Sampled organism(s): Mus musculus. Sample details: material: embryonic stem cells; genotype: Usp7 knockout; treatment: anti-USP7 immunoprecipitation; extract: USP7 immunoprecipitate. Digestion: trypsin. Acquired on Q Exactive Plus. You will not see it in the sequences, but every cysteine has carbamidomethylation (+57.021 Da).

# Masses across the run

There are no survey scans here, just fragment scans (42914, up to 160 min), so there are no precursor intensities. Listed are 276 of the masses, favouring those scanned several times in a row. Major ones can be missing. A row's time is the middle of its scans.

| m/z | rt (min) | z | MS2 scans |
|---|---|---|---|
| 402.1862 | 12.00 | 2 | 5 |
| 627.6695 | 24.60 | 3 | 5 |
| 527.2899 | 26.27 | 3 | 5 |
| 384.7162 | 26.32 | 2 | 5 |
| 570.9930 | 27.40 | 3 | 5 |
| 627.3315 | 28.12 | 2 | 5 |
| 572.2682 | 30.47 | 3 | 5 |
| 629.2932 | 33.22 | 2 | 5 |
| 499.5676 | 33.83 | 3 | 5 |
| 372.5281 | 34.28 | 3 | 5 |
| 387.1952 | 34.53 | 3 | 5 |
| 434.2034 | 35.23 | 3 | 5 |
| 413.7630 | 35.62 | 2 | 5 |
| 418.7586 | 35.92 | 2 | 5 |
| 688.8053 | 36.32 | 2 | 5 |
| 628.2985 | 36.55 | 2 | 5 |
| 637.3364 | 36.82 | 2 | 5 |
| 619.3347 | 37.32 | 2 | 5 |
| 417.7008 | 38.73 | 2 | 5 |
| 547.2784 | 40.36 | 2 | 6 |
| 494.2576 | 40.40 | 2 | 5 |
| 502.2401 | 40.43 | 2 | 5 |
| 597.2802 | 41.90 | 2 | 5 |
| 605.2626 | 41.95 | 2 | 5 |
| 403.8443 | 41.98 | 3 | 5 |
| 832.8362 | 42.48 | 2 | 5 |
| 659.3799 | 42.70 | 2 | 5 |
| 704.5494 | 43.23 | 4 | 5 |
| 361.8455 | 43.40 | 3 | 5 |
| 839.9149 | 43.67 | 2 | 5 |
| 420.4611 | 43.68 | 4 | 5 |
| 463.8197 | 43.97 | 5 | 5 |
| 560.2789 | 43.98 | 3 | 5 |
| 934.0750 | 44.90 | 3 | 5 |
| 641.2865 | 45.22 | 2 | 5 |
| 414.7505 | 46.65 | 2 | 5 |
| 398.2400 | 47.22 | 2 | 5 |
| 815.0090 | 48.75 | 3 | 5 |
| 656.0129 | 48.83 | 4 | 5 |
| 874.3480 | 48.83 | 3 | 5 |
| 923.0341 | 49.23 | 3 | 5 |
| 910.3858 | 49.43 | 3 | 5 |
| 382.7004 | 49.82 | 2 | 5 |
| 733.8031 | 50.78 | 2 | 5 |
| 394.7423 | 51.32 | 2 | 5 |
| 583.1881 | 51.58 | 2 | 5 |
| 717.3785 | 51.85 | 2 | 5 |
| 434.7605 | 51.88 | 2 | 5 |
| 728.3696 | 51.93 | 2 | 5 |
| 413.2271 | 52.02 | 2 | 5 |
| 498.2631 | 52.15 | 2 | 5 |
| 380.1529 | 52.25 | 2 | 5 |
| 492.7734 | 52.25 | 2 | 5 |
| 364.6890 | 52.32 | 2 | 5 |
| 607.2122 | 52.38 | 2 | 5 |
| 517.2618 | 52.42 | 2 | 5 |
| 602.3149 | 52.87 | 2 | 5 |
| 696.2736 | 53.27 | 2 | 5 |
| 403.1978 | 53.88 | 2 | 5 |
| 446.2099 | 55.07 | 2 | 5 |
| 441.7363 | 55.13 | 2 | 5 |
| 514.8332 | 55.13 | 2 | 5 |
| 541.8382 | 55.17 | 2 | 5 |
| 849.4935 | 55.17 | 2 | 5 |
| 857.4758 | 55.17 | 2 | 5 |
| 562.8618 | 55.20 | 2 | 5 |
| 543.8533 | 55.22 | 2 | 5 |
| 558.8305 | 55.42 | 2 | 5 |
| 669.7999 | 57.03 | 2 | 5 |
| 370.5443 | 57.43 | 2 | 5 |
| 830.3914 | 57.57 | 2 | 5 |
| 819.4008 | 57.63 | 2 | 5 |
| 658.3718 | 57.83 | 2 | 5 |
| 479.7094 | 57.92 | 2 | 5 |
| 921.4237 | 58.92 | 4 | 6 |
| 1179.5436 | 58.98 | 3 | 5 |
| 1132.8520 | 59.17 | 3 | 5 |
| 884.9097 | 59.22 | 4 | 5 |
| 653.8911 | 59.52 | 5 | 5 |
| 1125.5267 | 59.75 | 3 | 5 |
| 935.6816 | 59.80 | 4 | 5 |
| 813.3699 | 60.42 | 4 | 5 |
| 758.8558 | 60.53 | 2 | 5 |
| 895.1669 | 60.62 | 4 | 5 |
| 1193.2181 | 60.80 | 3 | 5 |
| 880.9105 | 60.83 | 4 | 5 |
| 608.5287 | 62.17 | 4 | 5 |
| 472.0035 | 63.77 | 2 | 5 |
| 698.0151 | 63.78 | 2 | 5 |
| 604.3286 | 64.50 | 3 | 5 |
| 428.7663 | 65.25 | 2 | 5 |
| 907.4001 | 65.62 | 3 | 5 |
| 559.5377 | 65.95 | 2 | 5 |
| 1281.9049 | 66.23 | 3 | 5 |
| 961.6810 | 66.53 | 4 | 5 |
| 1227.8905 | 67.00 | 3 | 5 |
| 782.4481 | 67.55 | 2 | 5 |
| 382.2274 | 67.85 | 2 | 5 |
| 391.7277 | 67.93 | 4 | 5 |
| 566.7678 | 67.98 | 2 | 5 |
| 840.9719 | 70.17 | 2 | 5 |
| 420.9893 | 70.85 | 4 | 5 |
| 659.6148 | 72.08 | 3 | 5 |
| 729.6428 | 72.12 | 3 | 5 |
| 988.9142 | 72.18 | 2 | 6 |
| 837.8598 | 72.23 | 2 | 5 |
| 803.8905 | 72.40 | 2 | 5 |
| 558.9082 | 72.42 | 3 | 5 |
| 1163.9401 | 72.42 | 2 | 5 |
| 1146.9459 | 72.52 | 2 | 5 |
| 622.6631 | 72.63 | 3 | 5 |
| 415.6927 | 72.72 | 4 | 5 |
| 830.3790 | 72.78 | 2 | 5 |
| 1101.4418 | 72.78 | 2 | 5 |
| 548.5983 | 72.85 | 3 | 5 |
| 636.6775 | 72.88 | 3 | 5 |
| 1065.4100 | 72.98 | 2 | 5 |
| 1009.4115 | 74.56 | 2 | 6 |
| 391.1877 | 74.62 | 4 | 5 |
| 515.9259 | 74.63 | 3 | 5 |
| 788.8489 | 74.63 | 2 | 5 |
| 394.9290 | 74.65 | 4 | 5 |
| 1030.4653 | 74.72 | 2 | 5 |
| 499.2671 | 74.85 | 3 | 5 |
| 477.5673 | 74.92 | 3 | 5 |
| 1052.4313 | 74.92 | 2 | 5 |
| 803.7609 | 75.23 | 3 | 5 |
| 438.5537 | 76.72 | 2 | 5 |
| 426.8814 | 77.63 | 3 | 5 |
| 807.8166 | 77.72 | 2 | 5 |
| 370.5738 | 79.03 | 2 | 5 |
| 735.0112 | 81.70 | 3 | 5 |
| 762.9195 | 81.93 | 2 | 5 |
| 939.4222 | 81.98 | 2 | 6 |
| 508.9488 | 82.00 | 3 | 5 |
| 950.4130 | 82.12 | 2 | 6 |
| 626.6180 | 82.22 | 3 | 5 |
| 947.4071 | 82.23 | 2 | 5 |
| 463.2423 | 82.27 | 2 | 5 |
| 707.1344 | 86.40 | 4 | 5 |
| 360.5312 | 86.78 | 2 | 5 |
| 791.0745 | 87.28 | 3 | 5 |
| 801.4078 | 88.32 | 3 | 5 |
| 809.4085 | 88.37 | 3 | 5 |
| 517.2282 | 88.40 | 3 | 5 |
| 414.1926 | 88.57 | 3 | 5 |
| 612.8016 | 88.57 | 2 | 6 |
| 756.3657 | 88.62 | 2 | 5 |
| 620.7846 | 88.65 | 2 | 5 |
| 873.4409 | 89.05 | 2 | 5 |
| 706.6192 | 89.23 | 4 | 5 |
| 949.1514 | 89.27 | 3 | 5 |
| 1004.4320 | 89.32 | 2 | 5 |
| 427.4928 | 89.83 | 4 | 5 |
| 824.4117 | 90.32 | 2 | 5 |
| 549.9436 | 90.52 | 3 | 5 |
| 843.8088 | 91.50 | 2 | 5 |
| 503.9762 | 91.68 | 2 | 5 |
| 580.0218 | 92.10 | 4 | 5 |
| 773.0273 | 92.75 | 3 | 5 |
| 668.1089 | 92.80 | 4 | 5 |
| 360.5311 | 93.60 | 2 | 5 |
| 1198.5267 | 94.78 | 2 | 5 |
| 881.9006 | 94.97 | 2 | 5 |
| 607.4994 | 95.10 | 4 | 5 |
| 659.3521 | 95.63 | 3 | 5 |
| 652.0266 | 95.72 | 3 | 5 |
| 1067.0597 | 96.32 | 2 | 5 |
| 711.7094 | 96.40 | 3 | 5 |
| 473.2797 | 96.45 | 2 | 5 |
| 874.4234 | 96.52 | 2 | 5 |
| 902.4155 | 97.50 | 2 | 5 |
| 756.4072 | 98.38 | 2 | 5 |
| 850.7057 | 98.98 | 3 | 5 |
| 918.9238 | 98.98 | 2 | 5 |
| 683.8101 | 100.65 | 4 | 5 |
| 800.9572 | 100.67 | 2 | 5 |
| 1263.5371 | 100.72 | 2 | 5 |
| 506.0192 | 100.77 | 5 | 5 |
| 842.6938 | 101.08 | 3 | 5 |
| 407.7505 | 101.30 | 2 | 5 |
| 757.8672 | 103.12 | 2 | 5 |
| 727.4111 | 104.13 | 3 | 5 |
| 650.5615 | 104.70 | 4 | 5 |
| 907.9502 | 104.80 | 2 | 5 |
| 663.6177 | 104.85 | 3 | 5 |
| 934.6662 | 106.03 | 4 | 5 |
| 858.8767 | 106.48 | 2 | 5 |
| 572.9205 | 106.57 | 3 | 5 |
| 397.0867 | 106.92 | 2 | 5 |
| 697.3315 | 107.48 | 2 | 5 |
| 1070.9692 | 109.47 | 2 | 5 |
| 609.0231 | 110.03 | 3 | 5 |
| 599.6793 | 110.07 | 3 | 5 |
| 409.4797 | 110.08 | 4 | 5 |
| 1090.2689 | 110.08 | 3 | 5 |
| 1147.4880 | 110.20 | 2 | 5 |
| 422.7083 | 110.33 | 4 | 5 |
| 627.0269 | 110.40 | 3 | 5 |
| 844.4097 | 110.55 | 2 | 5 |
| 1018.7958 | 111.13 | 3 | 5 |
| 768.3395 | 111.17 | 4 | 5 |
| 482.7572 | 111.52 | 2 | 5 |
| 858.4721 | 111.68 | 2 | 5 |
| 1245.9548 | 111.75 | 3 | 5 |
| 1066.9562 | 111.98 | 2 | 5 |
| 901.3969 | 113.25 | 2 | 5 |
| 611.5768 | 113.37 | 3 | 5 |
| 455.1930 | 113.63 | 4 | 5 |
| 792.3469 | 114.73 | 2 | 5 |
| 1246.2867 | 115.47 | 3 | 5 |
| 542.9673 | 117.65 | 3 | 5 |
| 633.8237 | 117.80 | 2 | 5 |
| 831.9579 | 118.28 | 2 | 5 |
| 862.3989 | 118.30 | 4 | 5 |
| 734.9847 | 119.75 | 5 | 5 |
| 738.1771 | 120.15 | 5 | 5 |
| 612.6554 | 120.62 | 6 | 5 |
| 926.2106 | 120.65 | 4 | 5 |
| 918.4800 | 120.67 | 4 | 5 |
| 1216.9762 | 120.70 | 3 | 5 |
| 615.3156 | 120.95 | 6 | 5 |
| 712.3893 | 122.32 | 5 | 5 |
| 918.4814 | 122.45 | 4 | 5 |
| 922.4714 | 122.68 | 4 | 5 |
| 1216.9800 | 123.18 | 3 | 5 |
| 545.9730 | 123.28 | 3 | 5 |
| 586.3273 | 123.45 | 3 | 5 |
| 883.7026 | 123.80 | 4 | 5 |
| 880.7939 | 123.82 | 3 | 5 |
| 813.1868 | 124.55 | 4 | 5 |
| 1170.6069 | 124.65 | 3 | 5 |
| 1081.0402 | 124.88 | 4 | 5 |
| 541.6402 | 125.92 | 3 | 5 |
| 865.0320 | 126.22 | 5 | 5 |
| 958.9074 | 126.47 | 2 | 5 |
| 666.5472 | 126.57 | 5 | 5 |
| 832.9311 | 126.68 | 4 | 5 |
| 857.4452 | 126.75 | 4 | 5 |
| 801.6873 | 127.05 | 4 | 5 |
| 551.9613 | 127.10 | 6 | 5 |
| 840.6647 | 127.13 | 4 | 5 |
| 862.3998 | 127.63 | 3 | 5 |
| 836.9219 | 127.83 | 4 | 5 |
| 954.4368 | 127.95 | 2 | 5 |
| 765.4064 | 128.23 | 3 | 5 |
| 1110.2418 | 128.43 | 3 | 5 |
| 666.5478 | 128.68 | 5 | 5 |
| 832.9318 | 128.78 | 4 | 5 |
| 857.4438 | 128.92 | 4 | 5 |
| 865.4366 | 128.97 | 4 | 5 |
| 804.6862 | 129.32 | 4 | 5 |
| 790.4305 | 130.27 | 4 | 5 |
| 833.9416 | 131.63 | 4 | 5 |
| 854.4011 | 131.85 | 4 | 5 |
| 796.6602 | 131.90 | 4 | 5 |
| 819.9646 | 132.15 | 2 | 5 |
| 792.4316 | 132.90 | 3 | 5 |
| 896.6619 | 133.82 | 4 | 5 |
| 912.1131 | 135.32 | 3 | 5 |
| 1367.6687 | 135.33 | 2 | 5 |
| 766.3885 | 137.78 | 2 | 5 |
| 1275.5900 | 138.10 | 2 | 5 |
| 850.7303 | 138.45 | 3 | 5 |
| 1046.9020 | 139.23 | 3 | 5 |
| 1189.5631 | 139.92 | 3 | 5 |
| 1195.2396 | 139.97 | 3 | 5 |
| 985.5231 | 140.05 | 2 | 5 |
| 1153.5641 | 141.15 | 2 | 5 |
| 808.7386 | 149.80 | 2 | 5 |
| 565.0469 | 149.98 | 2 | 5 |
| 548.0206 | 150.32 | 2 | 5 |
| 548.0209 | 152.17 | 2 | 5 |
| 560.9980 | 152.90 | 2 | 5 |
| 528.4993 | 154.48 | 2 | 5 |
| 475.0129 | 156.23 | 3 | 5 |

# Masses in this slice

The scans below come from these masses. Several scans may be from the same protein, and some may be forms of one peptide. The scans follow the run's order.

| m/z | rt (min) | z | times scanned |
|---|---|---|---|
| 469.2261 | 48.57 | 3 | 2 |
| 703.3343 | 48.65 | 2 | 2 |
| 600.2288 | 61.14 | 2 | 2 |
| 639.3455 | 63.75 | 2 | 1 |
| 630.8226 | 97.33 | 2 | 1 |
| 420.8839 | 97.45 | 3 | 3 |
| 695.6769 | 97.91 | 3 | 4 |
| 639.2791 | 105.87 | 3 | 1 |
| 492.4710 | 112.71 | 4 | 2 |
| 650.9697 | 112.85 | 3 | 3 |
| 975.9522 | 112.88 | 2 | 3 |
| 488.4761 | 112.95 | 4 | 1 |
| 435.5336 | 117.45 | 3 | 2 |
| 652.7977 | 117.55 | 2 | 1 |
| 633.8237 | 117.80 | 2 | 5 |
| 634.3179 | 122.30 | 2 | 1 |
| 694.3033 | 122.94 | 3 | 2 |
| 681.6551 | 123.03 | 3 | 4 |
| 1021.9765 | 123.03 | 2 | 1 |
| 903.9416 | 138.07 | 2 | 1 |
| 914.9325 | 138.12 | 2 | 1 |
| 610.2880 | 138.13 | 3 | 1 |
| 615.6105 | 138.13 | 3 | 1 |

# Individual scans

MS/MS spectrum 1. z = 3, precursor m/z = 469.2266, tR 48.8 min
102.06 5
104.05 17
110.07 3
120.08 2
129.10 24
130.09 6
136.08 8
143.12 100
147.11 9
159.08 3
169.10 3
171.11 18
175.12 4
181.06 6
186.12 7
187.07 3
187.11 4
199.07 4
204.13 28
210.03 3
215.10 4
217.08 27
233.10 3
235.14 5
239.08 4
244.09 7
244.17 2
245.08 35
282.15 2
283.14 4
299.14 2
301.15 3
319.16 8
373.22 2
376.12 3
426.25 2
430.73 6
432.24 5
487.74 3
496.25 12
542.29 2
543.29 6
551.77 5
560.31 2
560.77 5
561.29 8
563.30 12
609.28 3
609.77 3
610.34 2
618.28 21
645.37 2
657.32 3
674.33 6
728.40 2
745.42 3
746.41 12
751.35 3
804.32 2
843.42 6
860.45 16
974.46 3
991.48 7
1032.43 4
Best match: AVDEMNGKELN[Deamidated]GK (0.99)
From: Polyadenylate-binding protein 1 (Pabpc1, P29341)
Annotation: 143.12 is a2, 245.08 is DE internal, 204.13 is y2, 217.08 is DE-CO internal, 129.10 is y1-H2O, 618.28 is y11 2+, 171.11 is b2, 104.05 is M immonium, 860.45 is y8, 496.25 is y9 2+, 746.41 is y7, 147.11 is y1, 319.16 is y3, 561.29 is y5, 991.48 is y9, 186.12 is y2-H2O, 843.42 is y8-NH3, 130.09 is y1-NH3, 430.73 is y8 2+, 432.24 is y4, 551.77 is y10-H2O 2+, 102.06 is E immonium, 560.77 is y10 2+, 215.10 is VD internal, 187.11 is y2-NH3, 609.77 is y11-NH3 2+, 974.46 is y9-NH3, 609.28 is y11-H2O 2+, 301.15 is y3-H2O, 376.12 is DEM internal, 487.74 is y9-NH3 2+, 728.40 is y7-H2O

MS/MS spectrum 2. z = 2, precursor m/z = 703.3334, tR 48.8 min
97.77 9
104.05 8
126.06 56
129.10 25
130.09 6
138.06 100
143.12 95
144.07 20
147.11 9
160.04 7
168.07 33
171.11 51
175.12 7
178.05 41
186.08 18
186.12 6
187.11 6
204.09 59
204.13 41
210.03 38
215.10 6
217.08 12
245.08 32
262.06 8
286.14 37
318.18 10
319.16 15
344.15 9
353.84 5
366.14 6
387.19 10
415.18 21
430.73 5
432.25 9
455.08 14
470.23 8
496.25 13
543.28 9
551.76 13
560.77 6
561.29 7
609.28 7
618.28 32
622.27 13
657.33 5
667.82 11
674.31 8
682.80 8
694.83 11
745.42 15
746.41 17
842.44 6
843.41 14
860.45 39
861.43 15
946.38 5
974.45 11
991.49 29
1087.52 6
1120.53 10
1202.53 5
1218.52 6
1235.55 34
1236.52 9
The same neutral mass as scan 1, at another charge and at about the same time. The peaks in common include scan 1's y5, y7, y8, y8 2+, y9, y9 2+, y10 2+ and y11 2+.
Best match: AVDEMNGKELN[Deamidated]GK (0.99)
From: Polyadenylate-binding protein 1 (Pabpc1, P29341)
Annotation: 143.12 is a2, 171.11 is b2, 204.13 is y2, 860.45 is y8, 286.14 is b3, 1235.55 is y11, 245.08 is DE internal, 618.28 is y11 2+, 991.49 is y9, 129.10 is y1-H2O, 415.18 is b4, 746.41 is y7, 319.16 is y3, 843.41 is y8-NH3, 496.25 is y9 2+, 551.76 is y10-H2O 2+, 217.08 is DE-CO internal, 694.83 is precursor-NH3 2+, 667.82 is y12 2+, 387.19 is a4, 1120.53 is y10, 147.11 is y1, 543.28 is y5-H2O, 344.15 is VDE internal, 432.25 is y4, 104.05 is M immonium, 561.29 is y5, 609.28 is y11-H2O 2+, 1087.52 is b10, 842.44 is y8-H2O, 560.77 is y10 2+, 186.12 is y2-H2O, 1218.52 is y11-NH3, 130.09 is y1-NH3, 187.11 is y2-NH3, 215.10 is VD internal, 1202.53 is b11, 430.73 is y8 2+

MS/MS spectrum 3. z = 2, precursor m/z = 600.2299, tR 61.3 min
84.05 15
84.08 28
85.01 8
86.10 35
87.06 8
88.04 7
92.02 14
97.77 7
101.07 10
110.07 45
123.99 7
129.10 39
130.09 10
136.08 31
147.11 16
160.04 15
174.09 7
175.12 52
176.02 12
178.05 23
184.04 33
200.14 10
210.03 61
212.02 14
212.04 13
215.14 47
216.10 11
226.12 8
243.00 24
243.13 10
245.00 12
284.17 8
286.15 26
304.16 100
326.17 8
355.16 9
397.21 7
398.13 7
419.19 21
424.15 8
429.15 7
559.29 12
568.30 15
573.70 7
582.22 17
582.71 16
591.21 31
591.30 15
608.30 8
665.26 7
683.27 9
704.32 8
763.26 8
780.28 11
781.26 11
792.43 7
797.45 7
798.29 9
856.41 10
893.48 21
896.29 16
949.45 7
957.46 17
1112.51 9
Best match: NLDDGIDDER with a calcium ion in place of two protons (+37.947 Da); the site is not settled (0.90)
From: Polyadenylate-binding protein 1 (Pabpc1, P29341)
Annotation: 304.16 is y2, 175.12 is y1, 86.10 is L/I immonium, 286.15 is y2-H2O, 419.19 is y3, 896.29 is b8, 84.05 is E-H2O immonium, 781.26 is b7, 200.14 is a2, 763.26 is b7-H2O, 87.06 is a1, 704.32 is y6, 88.04 is D immonium, 429.15 is y7 2+

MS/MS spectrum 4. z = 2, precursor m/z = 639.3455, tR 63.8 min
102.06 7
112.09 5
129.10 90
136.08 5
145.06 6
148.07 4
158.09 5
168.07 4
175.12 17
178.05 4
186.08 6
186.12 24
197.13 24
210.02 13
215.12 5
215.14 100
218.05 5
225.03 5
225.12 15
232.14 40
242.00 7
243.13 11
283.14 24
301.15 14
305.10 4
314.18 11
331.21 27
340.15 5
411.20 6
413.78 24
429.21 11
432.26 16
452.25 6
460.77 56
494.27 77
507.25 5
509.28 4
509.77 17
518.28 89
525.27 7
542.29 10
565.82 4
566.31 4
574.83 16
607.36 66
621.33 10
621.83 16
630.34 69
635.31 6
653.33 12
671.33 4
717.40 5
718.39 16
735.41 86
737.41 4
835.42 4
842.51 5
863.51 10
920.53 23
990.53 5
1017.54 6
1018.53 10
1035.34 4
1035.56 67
Best match: ELN[Deamidated]GKQIYVGR (0.99)
From: Polyadenylate-binding protein 1 (Pabpc1, P29341)
Annotation: 215.14 is a2, 518.28 is y9 2+, 735.41 is y6, 494.27 is y4, 630.34 is precursor-H2O 2+, 1035.56 is y9, 607.36 is y5, 460.77 is y8 2+, 232.14 is y2, 331.21 is y3, 186.12 is GK internal, 920.53 is y8, 509.77 is y9-NH3 2+, 175.12 is y1, 432.26 is y7 2+, 574.83 is y10 2+, 718.39 is y6-NH3, 225.12 is b2-H2O, 301.15 is N[Deamidated]GK internal, 653.33 is b6-H2O, 243.13 is b2, 314.18 is y3-NH3, 429.21 is N[Deamidated]GKQ internal, 863.51 is y7, 1018.53 is y9-NH3, 102.06 is a1, 525.27 is b5-H2O, 452.25 is y8-NH3 2+, 340.15 is b3-H2O, 158.09 is y1-NH3, 112.09 is R-NH3 immonium, 136.08 is Y immonium, 566.31 is y10-NH3 2+, 671.33 is b6

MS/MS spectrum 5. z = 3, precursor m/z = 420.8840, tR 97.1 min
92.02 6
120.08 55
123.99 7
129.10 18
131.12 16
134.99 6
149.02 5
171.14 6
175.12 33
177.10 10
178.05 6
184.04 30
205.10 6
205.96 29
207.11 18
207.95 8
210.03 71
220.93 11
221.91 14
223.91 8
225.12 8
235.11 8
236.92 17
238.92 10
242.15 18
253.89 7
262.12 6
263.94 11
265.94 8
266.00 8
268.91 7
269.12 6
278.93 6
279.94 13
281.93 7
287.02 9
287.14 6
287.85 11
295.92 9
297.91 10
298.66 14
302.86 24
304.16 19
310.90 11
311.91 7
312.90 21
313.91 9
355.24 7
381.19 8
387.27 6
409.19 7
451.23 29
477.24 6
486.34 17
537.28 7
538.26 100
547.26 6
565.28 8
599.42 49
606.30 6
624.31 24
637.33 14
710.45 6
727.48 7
Best match: SKGFGFVSFER (0.99)
From: Polyadenylate-binding protein 1 (Pabpc1, P29341)
Annotation: 538.26 is y4, 120.08 is F immonium, 175.12 is y1, 451.23 is y3, 624.31 is b6, 304.16 is y2, 637.33 is y5, 409.19 is GFGF internal, 477.24 is b5, 606.30 is b6-H2O, 287.14 is y2-NH3, 262.12 is GFG internal

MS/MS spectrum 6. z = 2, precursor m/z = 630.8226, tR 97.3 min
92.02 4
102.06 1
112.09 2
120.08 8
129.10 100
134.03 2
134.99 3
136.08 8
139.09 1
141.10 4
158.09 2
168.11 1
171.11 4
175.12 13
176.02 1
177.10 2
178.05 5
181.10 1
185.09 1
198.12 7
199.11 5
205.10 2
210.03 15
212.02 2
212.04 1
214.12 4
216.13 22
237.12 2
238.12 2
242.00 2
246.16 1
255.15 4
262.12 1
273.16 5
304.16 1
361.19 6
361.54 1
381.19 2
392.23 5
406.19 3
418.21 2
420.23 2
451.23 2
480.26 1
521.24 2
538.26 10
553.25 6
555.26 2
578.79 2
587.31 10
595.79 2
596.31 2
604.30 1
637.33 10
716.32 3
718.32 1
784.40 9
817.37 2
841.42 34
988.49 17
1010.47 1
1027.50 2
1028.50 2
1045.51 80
The same neutral mass as scan 5, in a different charge state and at about the same time. The peaks in common include that scan's y1, y2, y3, y4 and y5.
Best match: SKGFGFVSFER (0.99)
From: Polyadenylate-binding protein 1 (Pabpc1, P29341)
Annotation: 1045.51 is y9, 841.42 is y7, 216.13 is b2, 988.49 is y8, 175.12 is y1, 637.33 is y5, 538.26 is y4, 587.31 is y10 2+, 784.40 is y6, 120.08 is F immonium, 198.12 is b2-H2O, 199.11 is b2-NH3, 392.23 is a4, 273.16 is b3, 255.15 is b3-H2O, 205.10 is GF internal, 177.10 is GF-CO internal, 420.23 is b4, 451.23 is y3, 1028.50 is y9-H2O isotope, 1027.50 is y9-H2O, 112.09 is R-NH3 immonium, 578.79 is y10-NH3 2+, 521.24 is y4-NH3, 158.09 is y1-NH3, 102.06 is E immonium, 262.12 is GFG internal, 304.16 is y2

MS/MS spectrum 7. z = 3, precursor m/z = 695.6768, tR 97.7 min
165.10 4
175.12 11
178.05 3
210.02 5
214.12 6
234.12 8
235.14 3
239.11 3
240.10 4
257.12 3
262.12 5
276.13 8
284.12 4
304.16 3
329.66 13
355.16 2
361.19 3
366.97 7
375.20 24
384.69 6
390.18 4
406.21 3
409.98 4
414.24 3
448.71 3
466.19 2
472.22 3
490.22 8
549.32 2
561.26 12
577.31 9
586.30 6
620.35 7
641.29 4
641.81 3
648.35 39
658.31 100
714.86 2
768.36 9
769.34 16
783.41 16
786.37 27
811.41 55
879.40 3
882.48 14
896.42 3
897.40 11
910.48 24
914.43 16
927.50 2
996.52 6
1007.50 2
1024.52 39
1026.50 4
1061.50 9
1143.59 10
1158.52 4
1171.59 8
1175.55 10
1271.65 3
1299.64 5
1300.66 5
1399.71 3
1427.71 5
Best match: RSLGYAYVNFQQPADAER (0.99)
From: Polyadenylate-binding protein 1 (Pabpc1, P29341)
Annotation: 658.31 is y6, 811.41 is b7, 648.35 is b6, 1024.52 is b9, 786.37 is y7, 375.20 is y3, 910.48 is b8, 914.43 is y8, 769.34 is y7-NH3, 783.41 is a7, 882.48 is a8, 329.66 is y6 2+, 561.26 is y5, 897.40 is y8-NH3, 175.12 is y1, 1175.55 is y10, 1143.59 is a10, 1061.50 is y9, 768.36 is y7-H2O, 577.31 is b5, 276.13 is FQ internal, 1171.59 is b10, 234.12 is NF-CO internal, 490.22 is y4, 620.35 is a6, 586.30 is b10 2+, 214.12 is VN internal, 384.69 is y7-H2O 2+, 996.52 is a9, 262.12 is NF internal, 1299.64 is b11, 1427.71 is b12, 284.12 is PAD internal, 641.29 is y6-NH3, 390.18 is NFQ internal, 1158.52 is y10-NH3, 1399.71 is a12, 448.71 is y8-H2O 2+, 406.21 is b7 2+, 414.24 is b4, 1271.65 is a11, 257.12 is QQ internal, 472.22 is y4-H2O, 304.16 is y2, 641.81 is b11-NH3 2+, 896.42 is y8-H2O, 361.19 is VNF internal, 355.16 is PADA internal, 549.32 is a5

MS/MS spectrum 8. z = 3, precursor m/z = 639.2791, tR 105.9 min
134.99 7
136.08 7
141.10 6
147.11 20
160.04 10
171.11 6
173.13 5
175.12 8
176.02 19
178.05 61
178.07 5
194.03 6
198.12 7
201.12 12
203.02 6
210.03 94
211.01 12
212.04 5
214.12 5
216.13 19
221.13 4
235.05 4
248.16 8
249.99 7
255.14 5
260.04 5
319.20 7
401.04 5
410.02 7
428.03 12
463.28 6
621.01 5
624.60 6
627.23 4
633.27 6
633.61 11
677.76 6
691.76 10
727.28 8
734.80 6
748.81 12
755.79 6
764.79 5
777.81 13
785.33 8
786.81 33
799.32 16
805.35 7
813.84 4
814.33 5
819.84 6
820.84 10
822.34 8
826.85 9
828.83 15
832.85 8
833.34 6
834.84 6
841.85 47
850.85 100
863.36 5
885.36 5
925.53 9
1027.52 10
Best match: SKGFGFVCFSSPEEATK plus a calcium ion in place of two protons (+37.947 Da), site not determined (0.90)
From: Polyadenylate-binding protein 1 (Pabpc1, P29341) (or a close relative)
Annotation: 850.85 is y15 2+, 841.85 is y15-H2O 2+, 147.11 is y1, 216.13 is b2, 799.32 is y7, 748.81 is y13 2+, 633.61 is precursor-NH3 3+, 822.34 is y14 2+, 248.16 is y2, 198.12 is b2-H2O, 319.20 is y3, 834.84 is b15 2+, 633.27 is precursor-H2O 3+, 734.80 is b13 2+, 885.36 is b16 2+, 255.14 is b3-H2O

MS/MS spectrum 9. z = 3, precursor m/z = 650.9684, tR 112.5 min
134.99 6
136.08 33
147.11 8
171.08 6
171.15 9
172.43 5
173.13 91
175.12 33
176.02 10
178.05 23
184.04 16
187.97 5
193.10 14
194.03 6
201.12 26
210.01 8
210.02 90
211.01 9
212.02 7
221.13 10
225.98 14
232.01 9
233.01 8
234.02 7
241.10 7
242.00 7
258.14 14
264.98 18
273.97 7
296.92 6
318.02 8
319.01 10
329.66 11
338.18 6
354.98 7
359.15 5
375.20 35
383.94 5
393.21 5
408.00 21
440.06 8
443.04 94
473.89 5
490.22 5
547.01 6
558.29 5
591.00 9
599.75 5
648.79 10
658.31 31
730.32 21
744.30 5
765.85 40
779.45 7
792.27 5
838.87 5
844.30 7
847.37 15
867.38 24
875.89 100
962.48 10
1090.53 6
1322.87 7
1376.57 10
Best match: none found

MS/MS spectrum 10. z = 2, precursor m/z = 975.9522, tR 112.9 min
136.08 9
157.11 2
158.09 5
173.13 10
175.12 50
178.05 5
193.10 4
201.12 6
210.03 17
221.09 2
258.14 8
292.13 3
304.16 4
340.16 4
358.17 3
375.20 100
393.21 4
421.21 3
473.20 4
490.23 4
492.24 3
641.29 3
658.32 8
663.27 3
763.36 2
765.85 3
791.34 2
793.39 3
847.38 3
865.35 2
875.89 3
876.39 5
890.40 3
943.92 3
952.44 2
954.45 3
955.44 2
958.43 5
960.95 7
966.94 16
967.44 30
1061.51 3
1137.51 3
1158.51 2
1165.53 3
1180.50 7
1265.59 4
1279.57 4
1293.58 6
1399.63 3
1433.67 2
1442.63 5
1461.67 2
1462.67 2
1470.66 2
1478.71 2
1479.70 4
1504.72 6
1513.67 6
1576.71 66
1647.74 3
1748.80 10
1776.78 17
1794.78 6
Best match: none found

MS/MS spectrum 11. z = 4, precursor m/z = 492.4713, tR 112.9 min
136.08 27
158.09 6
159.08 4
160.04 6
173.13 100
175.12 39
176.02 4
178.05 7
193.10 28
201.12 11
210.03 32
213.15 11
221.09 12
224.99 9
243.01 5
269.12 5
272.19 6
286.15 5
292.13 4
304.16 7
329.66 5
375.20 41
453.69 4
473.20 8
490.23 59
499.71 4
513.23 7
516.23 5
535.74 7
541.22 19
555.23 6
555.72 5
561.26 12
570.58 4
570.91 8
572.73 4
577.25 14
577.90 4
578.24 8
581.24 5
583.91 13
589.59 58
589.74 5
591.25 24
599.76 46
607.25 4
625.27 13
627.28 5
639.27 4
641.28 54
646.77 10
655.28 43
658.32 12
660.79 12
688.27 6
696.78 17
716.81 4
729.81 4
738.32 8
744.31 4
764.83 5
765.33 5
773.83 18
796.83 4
Best match: no confident match

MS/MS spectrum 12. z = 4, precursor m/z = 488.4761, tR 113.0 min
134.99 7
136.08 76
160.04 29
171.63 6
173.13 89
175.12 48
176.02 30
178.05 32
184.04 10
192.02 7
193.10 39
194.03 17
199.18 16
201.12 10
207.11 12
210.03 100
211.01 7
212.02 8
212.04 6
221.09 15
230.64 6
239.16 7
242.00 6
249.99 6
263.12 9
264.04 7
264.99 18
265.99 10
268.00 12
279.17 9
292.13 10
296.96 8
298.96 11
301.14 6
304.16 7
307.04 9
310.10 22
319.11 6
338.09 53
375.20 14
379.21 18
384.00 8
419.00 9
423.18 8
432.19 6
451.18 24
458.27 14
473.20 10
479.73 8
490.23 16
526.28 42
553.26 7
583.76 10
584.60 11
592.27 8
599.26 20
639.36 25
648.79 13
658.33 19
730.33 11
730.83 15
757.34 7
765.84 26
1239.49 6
Compared with scan 7, the neutral mass is about 134.13 Da lighter. The peaks in common include scan 7's y1, y2 and y3.
Best match: SLGYAYVNFQQPADAER + a sodium ion in place of a proton (+21.982 Da) (site open) (0.90)
From: Polyadenylate-binding protein 1 (Pabpc1, P29341)
Annotation: 173.13 is a2, 136.08 is Y immonium, 175.12 is y1, 765.84 is y13 2+, 599.26 is y10 2+, 730.83 is y12 2+ isotope, 375.20 is y3, 648.79 is y11 2+, 730.33 is y12 2+, 201.12 is b2, 292.13 is y5 2+, 757.34 is y13-NH3 2+, 304.16 is y2

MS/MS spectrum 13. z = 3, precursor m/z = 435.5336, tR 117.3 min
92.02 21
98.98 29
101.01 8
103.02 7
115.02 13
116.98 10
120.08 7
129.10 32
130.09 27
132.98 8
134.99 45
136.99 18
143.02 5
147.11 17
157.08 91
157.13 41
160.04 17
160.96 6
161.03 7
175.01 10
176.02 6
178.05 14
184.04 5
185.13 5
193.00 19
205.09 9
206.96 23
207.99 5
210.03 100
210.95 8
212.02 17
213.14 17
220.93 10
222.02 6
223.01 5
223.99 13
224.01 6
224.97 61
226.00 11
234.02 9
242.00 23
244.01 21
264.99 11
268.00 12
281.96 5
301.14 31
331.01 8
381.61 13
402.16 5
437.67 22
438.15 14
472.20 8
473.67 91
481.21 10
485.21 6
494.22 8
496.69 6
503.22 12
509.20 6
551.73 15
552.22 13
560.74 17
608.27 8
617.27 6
Best match: ALDTMNFDVIK with a calcium ion in place of two protons (+37.947 Da) (unlocalised) (0.40)
From: Polyadenylate-binding protein 1 (Pabpc1, P29341), if the peptide is right
Annotation: 157.13 is a2, 129.10 is y1-H2O, 130.09 is y1-NH3, 147.11 is y1, 560.74 is y9 2+, 551.73 is y9-H2O 2+, 552.22 is y9-NH3 2+, 503.22 is y8 2+, 494.22 is y8-H2O 2+, 608.27 is y10-H2O 2+, 120.08 is F immonium, 617.27 is y10 2+, 185.13 is b2

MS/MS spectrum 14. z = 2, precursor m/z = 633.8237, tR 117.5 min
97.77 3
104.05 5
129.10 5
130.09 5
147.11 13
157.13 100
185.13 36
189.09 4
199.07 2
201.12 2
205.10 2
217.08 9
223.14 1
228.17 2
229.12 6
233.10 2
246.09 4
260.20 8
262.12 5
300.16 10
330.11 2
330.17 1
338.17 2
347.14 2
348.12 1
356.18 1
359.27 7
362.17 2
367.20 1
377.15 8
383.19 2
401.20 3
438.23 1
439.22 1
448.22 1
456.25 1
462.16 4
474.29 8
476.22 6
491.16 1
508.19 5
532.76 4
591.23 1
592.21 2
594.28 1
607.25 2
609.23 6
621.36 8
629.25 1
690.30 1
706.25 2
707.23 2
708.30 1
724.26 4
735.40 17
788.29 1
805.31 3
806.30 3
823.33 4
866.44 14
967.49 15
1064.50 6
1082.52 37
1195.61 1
Best match: ALDTMNFDVIK (0.99)
From: Polyadenylate-binding protein 1 (Pabpc1, P29341)
Annotation: 157.13 is a2, 1082.52 is y9, 185.13 is b2, 735.40 is y6, 967.49 is y8, 866.44 is y7, 147.11 is y1, 300.16 is b3, 217.08 is DT internal, 474.29 is y4, 621.36 is y5, 377.15 is NFD internal, 260.20 is y2, 359.27 is y3, 1064.50 is y9-H2O, 229.12 is LD internal, 476.22 is NFDV internal, 129.10 is y1-H2O, 262.12 is NF internal, 104.05 is M immonium, 130.09 is y1-NH3, 508.19 is MNFD internal, 189.09 is DT-CO internal, 462.16 is DTMN internal, 246.09 is MN internal, 532.76 is y9-H2O 2+, 401.20 is b4, 330.11 is DTM-H2O internal, 205.10 is TM-CO internal, 199.07 is DT-H2O internal, 201.12 is LD-CO internal, 233.10 is TM internal, 383.19 is b4-H2O, 362.17 is FDV internal, 347.14 is TMN internal, 330.17 is LDT internal, 1195.61 is y10, 348.12 is DTM internal

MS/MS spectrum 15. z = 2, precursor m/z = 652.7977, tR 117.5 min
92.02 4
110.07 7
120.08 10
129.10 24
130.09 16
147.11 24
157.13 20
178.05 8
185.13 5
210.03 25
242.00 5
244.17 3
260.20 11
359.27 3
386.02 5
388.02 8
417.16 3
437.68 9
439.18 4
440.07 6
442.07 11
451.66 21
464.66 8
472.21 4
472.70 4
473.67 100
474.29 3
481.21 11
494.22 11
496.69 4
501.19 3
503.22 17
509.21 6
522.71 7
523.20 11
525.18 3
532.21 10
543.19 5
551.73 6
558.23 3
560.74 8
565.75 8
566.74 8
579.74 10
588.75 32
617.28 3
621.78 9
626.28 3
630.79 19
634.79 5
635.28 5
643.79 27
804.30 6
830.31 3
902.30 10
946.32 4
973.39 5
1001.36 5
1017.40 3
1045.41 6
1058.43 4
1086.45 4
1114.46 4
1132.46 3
Compared with scan 14, the neutral mass is about 37.95 Da heavier. Shared peaks include scan 14's b2, y1, y2 and y3.
Best match: ALDTMNFDVIK, carrying a calcium ion in place of two protons (+37.947 Da) at an undetermined site (0.90)
From: Polyadenylate-binding protein 1 (Pabpc1, P29341)
Annotation: 643.79 is precursor-H2O 2+, 147.11 is y1, 129.10 is y1-H2O, 157.13 is a2, 503.22 is y8 2+, 130.09 is y1-NH3, 260.20 is y2, 120.08 is F immonium, 560.74 is y9 2+, 1045.41 is b9, 551.73 is y9-H2O 2+, 185.13 is b2, 946.32 is b8, 617.28 is y10 2+, 1017.40 is a9, 359.27 is y3

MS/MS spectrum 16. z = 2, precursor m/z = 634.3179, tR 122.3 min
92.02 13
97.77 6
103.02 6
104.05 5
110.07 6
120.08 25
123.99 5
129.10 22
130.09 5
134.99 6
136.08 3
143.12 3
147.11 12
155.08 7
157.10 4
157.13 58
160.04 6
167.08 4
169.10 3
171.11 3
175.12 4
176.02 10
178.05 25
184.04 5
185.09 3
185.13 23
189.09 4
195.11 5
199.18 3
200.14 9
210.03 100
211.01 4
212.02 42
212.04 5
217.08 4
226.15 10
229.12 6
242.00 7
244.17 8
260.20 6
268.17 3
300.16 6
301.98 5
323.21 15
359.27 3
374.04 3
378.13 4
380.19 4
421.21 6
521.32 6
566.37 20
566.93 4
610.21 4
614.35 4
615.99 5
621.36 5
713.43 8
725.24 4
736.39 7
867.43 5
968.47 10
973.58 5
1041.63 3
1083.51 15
Relative to scan 14, the neutral mass is about 0.99 Da heavier. The peaks in common include scan 14's b2, b3, y1, y2, y3 and y5. Moved by the same mass: scan 14's y6 to 736.39, y7 to 867.43, y8 to 968.47, y9 to 1083.51.
Best match: ALDTMN[Deamidated]FDVIK (0.99)
From: Polyadenylate-binding protein 1 (Pabpc1, P29341)
Annotation: 157.13 is a2, 120.08 is F immonium, 185.13 is b2, 129.10 is y1-H2O, 1083.51 is y9, 147.11 is y1, 968.47 is y8, 736.39 is y6, 260.20 is y2, 300.16 is b3, 867.43 is y7, 621.36 is y5, 104.05 is M immonium, 130.09 is y1-NH3, 378.13 is N[Deamidated]FD internal, 359.27 is y3

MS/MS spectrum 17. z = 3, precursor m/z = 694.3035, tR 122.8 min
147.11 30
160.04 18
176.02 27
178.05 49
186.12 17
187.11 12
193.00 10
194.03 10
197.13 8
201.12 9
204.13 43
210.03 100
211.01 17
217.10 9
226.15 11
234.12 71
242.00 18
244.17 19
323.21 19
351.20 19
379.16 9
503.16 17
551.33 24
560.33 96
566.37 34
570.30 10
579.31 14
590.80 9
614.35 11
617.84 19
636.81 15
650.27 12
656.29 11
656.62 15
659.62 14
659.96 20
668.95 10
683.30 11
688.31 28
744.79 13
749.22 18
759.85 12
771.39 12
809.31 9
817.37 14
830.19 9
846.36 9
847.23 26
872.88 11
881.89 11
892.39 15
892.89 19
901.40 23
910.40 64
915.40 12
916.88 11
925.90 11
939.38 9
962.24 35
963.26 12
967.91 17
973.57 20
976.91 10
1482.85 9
Best match: NFGEDMDDERLKELFGK and a calcium ion in place of two protons (+37.947 Da), position not fixed by the fragments (0.90)
From: Polyadenylate-binding protein 1 (Pabpc1, P29341)
Annotation: 560.33 is y9 2+, 234.12 is a2, 910.40 is y15 2+, 204.13 is y2, 962.24 is b8, 147.11 is y1, 688.31 is precursor-H2O 3+, 847.23 is b7, 551.33 is y9-H2O 2+, 901.40 is y15-H2O 2+, 973.57 is y8-NH3, 617.84 is y10 2+, 351.20 is y3, 186.12 is y2-H2O, 967.91 is b16 2+, 817.37 is y13 2+, 744.79 is b12 2+, 187.11 is y2-NH3, 759.85 is y12 2+, 881.89 is y14 2+, 872.88 is y14-H2O 2+, 656.29 is y16 3+, 939.38 is b15 2+, 830.19 is b7-NH3, 809.31 is b13 2+

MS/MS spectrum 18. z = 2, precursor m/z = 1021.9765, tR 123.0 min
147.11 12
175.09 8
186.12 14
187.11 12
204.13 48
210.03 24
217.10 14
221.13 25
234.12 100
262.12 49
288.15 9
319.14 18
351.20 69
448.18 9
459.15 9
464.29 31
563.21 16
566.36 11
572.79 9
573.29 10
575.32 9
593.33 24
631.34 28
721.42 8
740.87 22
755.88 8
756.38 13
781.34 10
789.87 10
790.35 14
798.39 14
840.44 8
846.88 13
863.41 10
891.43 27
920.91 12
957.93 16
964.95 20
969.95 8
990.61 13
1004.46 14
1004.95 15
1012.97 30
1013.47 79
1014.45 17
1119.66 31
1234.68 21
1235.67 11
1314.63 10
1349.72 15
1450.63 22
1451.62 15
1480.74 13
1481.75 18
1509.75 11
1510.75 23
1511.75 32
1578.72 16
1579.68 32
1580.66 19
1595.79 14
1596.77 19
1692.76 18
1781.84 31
Against scan 17, the neutral mass is about 37.95 Da lighter. Shared peaks include that scan's y1, y2 and y3. Moved by the same mass, divided by the ion's charge: scan 17's b13 2+ to 790.35, y12 2+ to 740.87, y13 2+ to 798.39, y15 2+ to 891.43.
Best match: NFGEDMDDERLKELFGK (0.99)
From: Polyadenylate-binding protein 1 (Pabpc1, P29341)
Annotation: 234.12 is a2, 1013.47 is precursor-NH3 2+, 351.20 is y3, 262.12 is b2, 204.13 is y2, 1579.68 is b13, 1781.84 is y15, 464.29 is y4, 1119.66 is y9, 1012.97 is precursor-H2O 2+, 891.43 is y15 2+, 593.33 is y5, 740.87 is y12 2+, 1450.63 is b12, 1234.68 is y10, 964.95 is y16 2+, 319.14 is b3, 1692.76 is b14, 1481.75 is y12 isotope, 1578.72 is y13-NH3, 563.21 is b5, 1349.72 is y11, 186.12 is y2-H2O, 1595.79 is y13, 798.39 is y13 2+, 790.35 is b13 2+, 846.88 is b14 2+, 1480.74 is y12, 990.61 is y8, 147.11 is y1, 187.11 is y2-NH3, 789.87 is y13-NH3 2+, 781.34 is b13-H2O 2+, 575.32 is y5-H2O, 448.18 is b4, 721.42 is y6

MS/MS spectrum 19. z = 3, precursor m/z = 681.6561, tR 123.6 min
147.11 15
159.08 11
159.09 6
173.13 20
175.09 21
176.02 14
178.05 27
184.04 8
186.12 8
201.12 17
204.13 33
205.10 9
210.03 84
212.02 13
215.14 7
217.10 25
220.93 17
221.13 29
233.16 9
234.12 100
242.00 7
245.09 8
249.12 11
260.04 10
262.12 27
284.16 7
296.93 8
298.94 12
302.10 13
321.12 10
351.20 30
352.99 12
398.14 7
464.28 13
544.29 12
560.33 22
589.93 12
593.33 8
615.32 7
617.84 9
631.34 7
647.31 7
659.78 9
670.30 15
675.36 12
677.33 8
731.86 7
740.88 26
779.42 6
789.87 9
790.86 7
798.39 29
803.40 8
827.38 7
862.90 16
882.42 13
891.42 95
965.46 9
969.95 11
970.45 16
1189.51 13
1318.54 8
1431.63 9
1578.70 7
Same neutral mass as scan 18, in a different charge state. The peaks in common include scan 18's y1, y2, y3, y4, y5, y12 2+, y13 2+ and y15 2+.
Best match: NFGEDMDDERLKELFGK (0.99)
From: Polyadenylate-binding protein 1 (Pabpc1, P29341)
Annotation: 234.12 is a2, 891.42 is y15 2+, 204.13 is y2, 351.20 is y3, 798.39 is y13 2+, 262.12 is b2, 740.88 is y12 2+, 560.33 is y9 2+, 862.90 is y14 2+, 147.11 is y1, 882.42 is y15-H2O 2+, 302.10 is GED internal, 464.28 is y4, 675.36 is y11 2+, 617.84 is y10 2+, 789.87 is y13-NH3 2+, 205.10 is FG internal, 593.33 is y5, 186.12 is y2-H2O, 245.09 is b2-NH3, 731.86 is y12-H2O 2+

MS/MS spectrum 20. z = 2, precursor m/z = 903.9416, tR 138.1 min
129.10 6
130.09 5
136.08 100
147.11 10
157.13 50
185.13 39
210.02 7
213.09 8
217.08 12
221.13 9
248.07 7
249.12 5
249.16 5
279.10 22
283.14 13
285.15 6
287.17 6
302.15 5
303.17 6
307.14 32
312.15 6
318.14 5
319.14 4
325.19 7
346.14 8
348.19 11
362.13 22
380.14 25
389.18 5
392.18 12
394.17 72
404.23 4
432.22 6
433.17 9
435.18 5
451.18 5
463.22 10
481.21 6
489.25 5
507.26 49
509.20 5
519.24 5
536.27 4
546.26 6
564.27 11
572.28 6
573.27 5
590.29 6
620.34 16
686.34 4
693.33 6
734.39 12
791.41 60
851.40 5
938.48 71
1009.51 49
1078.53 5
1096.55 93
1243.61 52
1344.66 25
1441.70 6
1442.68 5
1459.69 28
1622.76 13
Best match: ALYDTFSAFGNILSCK (0.99)
From: Polyadenylate-binding protein 1 (Pabpc1, P29341)
Annotation: 136.08 is Y immonium, 1096.55 is y10, 394.17 is y3, 938.48 is y8, 791.41 is y7, 1243.61 is y11, 157.13 is a2, 507.26 is y4, 1009.51 is y9, 185.13 is b2, 307.14 is y2, 1459.69 is y13, 380.14 is YDT internal, 1344.66 is y12, 279.10 is YD internal, 362.13 is YDT-H2O internal, 620.34 is y5, 1622.76 is y14, 734.39 is y6, 392.18 is LYD internal, 217.08 is DT internal, 564.27 is b5, 348.19 is b3, 147.11 is y1, 463.22 is b4, 221.13 is TF-CO internal, 248.07 is SC internal, 546.26 is b5-H2O, 129.10 is y1-H2O, 432.22 is FGNI internal, 693.33 is b6-H2O, 285.15 is GNI internal, 249.12 is TF internal, 851.40 is b8-H2O, 130.09 is y1-NH3, 451.18 is DTFS internal, 1078.53 is y10-H2O, 489.25 is y4-H2O, 536.27 is a5, 319.14 is FGN internal

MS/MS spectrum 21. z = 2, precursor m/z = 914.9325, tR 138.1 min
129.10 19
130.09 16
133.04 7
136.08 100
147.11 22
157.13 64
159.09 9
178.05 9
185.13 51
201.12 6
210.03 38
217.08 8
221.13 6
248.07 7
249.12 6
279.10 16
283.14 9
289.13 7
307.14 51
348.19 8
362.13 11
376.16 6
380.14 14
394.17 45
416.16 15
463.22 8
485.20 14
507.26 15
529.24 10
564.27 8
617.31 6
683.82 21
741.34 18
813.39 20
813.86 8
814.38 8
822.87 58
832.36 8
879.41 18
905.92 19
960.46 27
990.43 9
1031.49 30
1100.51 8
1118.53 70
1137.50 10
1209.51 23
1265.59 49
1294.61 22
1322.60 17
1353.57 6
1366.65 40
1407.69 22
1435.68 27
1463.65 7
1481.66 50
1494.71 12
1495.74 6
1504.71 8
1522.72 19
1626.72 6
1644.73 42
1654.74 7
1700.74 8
Best match: unassigned

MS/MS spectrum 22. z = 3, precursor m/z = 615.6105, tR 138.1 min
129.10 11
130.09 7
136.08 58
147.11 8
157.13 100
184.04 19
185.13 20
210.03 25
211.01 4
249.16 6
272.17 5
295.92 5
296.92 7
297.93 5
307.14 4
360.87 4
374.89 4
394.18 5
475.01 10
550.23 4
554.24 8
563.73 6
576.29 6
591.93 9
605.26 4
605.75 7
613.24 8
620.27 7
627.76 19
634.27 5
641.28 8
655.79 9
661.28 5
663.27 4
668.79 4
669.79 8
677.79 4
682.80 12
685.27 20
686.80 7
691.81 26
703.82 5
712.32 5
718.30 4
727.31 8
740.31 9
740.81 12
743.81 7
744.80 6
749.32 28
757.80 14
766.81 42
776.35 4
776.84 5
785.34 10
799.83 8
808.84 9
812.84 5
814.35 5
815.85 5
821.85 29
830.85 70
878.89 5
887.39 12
Best match: not identified

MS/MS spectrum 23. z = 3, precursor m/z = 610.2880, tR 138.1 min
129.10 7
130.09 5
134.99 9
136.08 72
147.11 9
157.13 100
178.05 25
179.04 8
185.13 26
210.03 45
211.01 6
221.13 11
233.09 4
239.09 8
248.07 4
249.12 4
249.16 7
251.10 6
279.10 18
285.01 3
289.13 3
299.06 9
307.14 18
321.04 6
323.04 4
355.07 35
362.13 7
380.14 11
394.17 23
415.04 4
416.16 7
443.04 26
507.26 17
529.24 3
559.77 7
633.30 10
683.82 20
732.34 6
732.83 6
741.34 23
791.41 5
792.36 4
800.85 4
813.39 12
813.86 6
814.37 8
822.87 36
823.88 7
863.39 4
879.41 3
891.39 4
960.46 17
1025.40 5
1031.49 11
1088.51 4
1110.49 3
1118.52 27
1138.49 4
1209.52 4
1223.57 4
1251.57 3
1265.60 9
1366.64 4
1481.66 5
Best match: unidentified

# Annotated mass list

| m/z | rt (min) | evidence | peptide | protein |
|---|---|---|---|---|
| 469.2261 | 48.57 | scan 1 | AVDEMNGKELN[Deamidated]GK | Pabpc1 |
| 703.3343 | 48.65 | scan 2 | AVDEMNGKELN[Deamidated]GK | Pabpc1 |
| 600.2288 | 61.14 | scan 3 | NLDDGIDDER, carrying a calcium ion in place of two protons (+37.947 Da) at an undetermined site | Pabpc1 |
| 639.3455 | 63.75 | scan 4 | ELN[Deamidated]GKQIYVGR | Pabpc1 |
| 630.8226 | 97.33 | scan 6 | SKGFGFVSFER | Pabpc1 |
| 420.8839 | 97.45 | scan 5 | SKGFGFVSFER | Pabpc1 |
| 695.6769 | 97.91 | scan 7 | RSLGYAYVNFQQPADAER | Pabpc1 |
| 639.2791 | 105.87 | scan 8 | SKGFGFVCFSSPEEATK with a calcium ion in place of two protons (+37.947 Da) (unlocalised) | Pabpc1 (or a close relative) |
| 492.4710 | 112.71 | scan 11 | no label | - |
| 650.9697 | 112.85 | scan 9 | no label | - |
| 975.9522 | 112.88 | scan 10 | no label | - |
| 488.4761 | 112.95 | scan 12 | SLGYAYVNFQQPADAER plus a sodium ion in place of a proton (+21.982 Da), site not determined | Pabpc1 |
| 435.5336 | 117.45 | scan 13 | ALDTMNFDVIK with a calcium ion in place of two protons (+37.947 Da); the site is not settled (only a guess) | Pabpc1, if the peptide is right |
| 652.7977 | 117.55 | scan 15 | ALDTMNFDVIK with a calcium ion in place of two protons (+37.947 Da) (unlocalised) | Pabpc1 |
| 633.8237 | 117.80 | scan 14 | ALDTMNFDVIK | Pabpc1 |
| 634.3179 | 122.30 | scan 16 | ALDTMN[Deamidated]FDVIK | Pabpc1 |
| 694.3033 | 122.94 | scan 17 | NFGEDMDDERLKELFGK with a calcium ion in place of two protons (+37.947 Da); the site is not settled | Pabpc1 |
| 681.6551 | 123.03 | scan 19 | NFGEDMDDERLKELFGK | Pabpc1 |
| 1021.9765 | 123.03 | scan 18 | NFGEDMDDERLKELFGK | Pabpc1 |
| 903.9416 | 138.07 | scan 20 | ALYDTFSAFGNILSCK | Pabpc1 |
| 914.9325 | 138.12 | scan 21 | no label | - |
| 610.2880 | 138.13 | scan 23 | no label | - |
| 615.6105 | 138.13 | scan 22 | no label | - |

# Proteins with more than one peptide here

- Scans 1, 2, 3, 4, 5, 6, 7, 8, 12, 14, 15, 16, 17, 18, 19 and 20: 10 peptides of Polyadenylate-binding protein 1 (Pabpc1, P29341). These scans cover residues 50-78, 114-129, 197-213, 230-240, 247-265, 300-309 and 332-348 of its 636 residues. 1 of the peptides could also come from a close relative. Scan 13 may belong here too.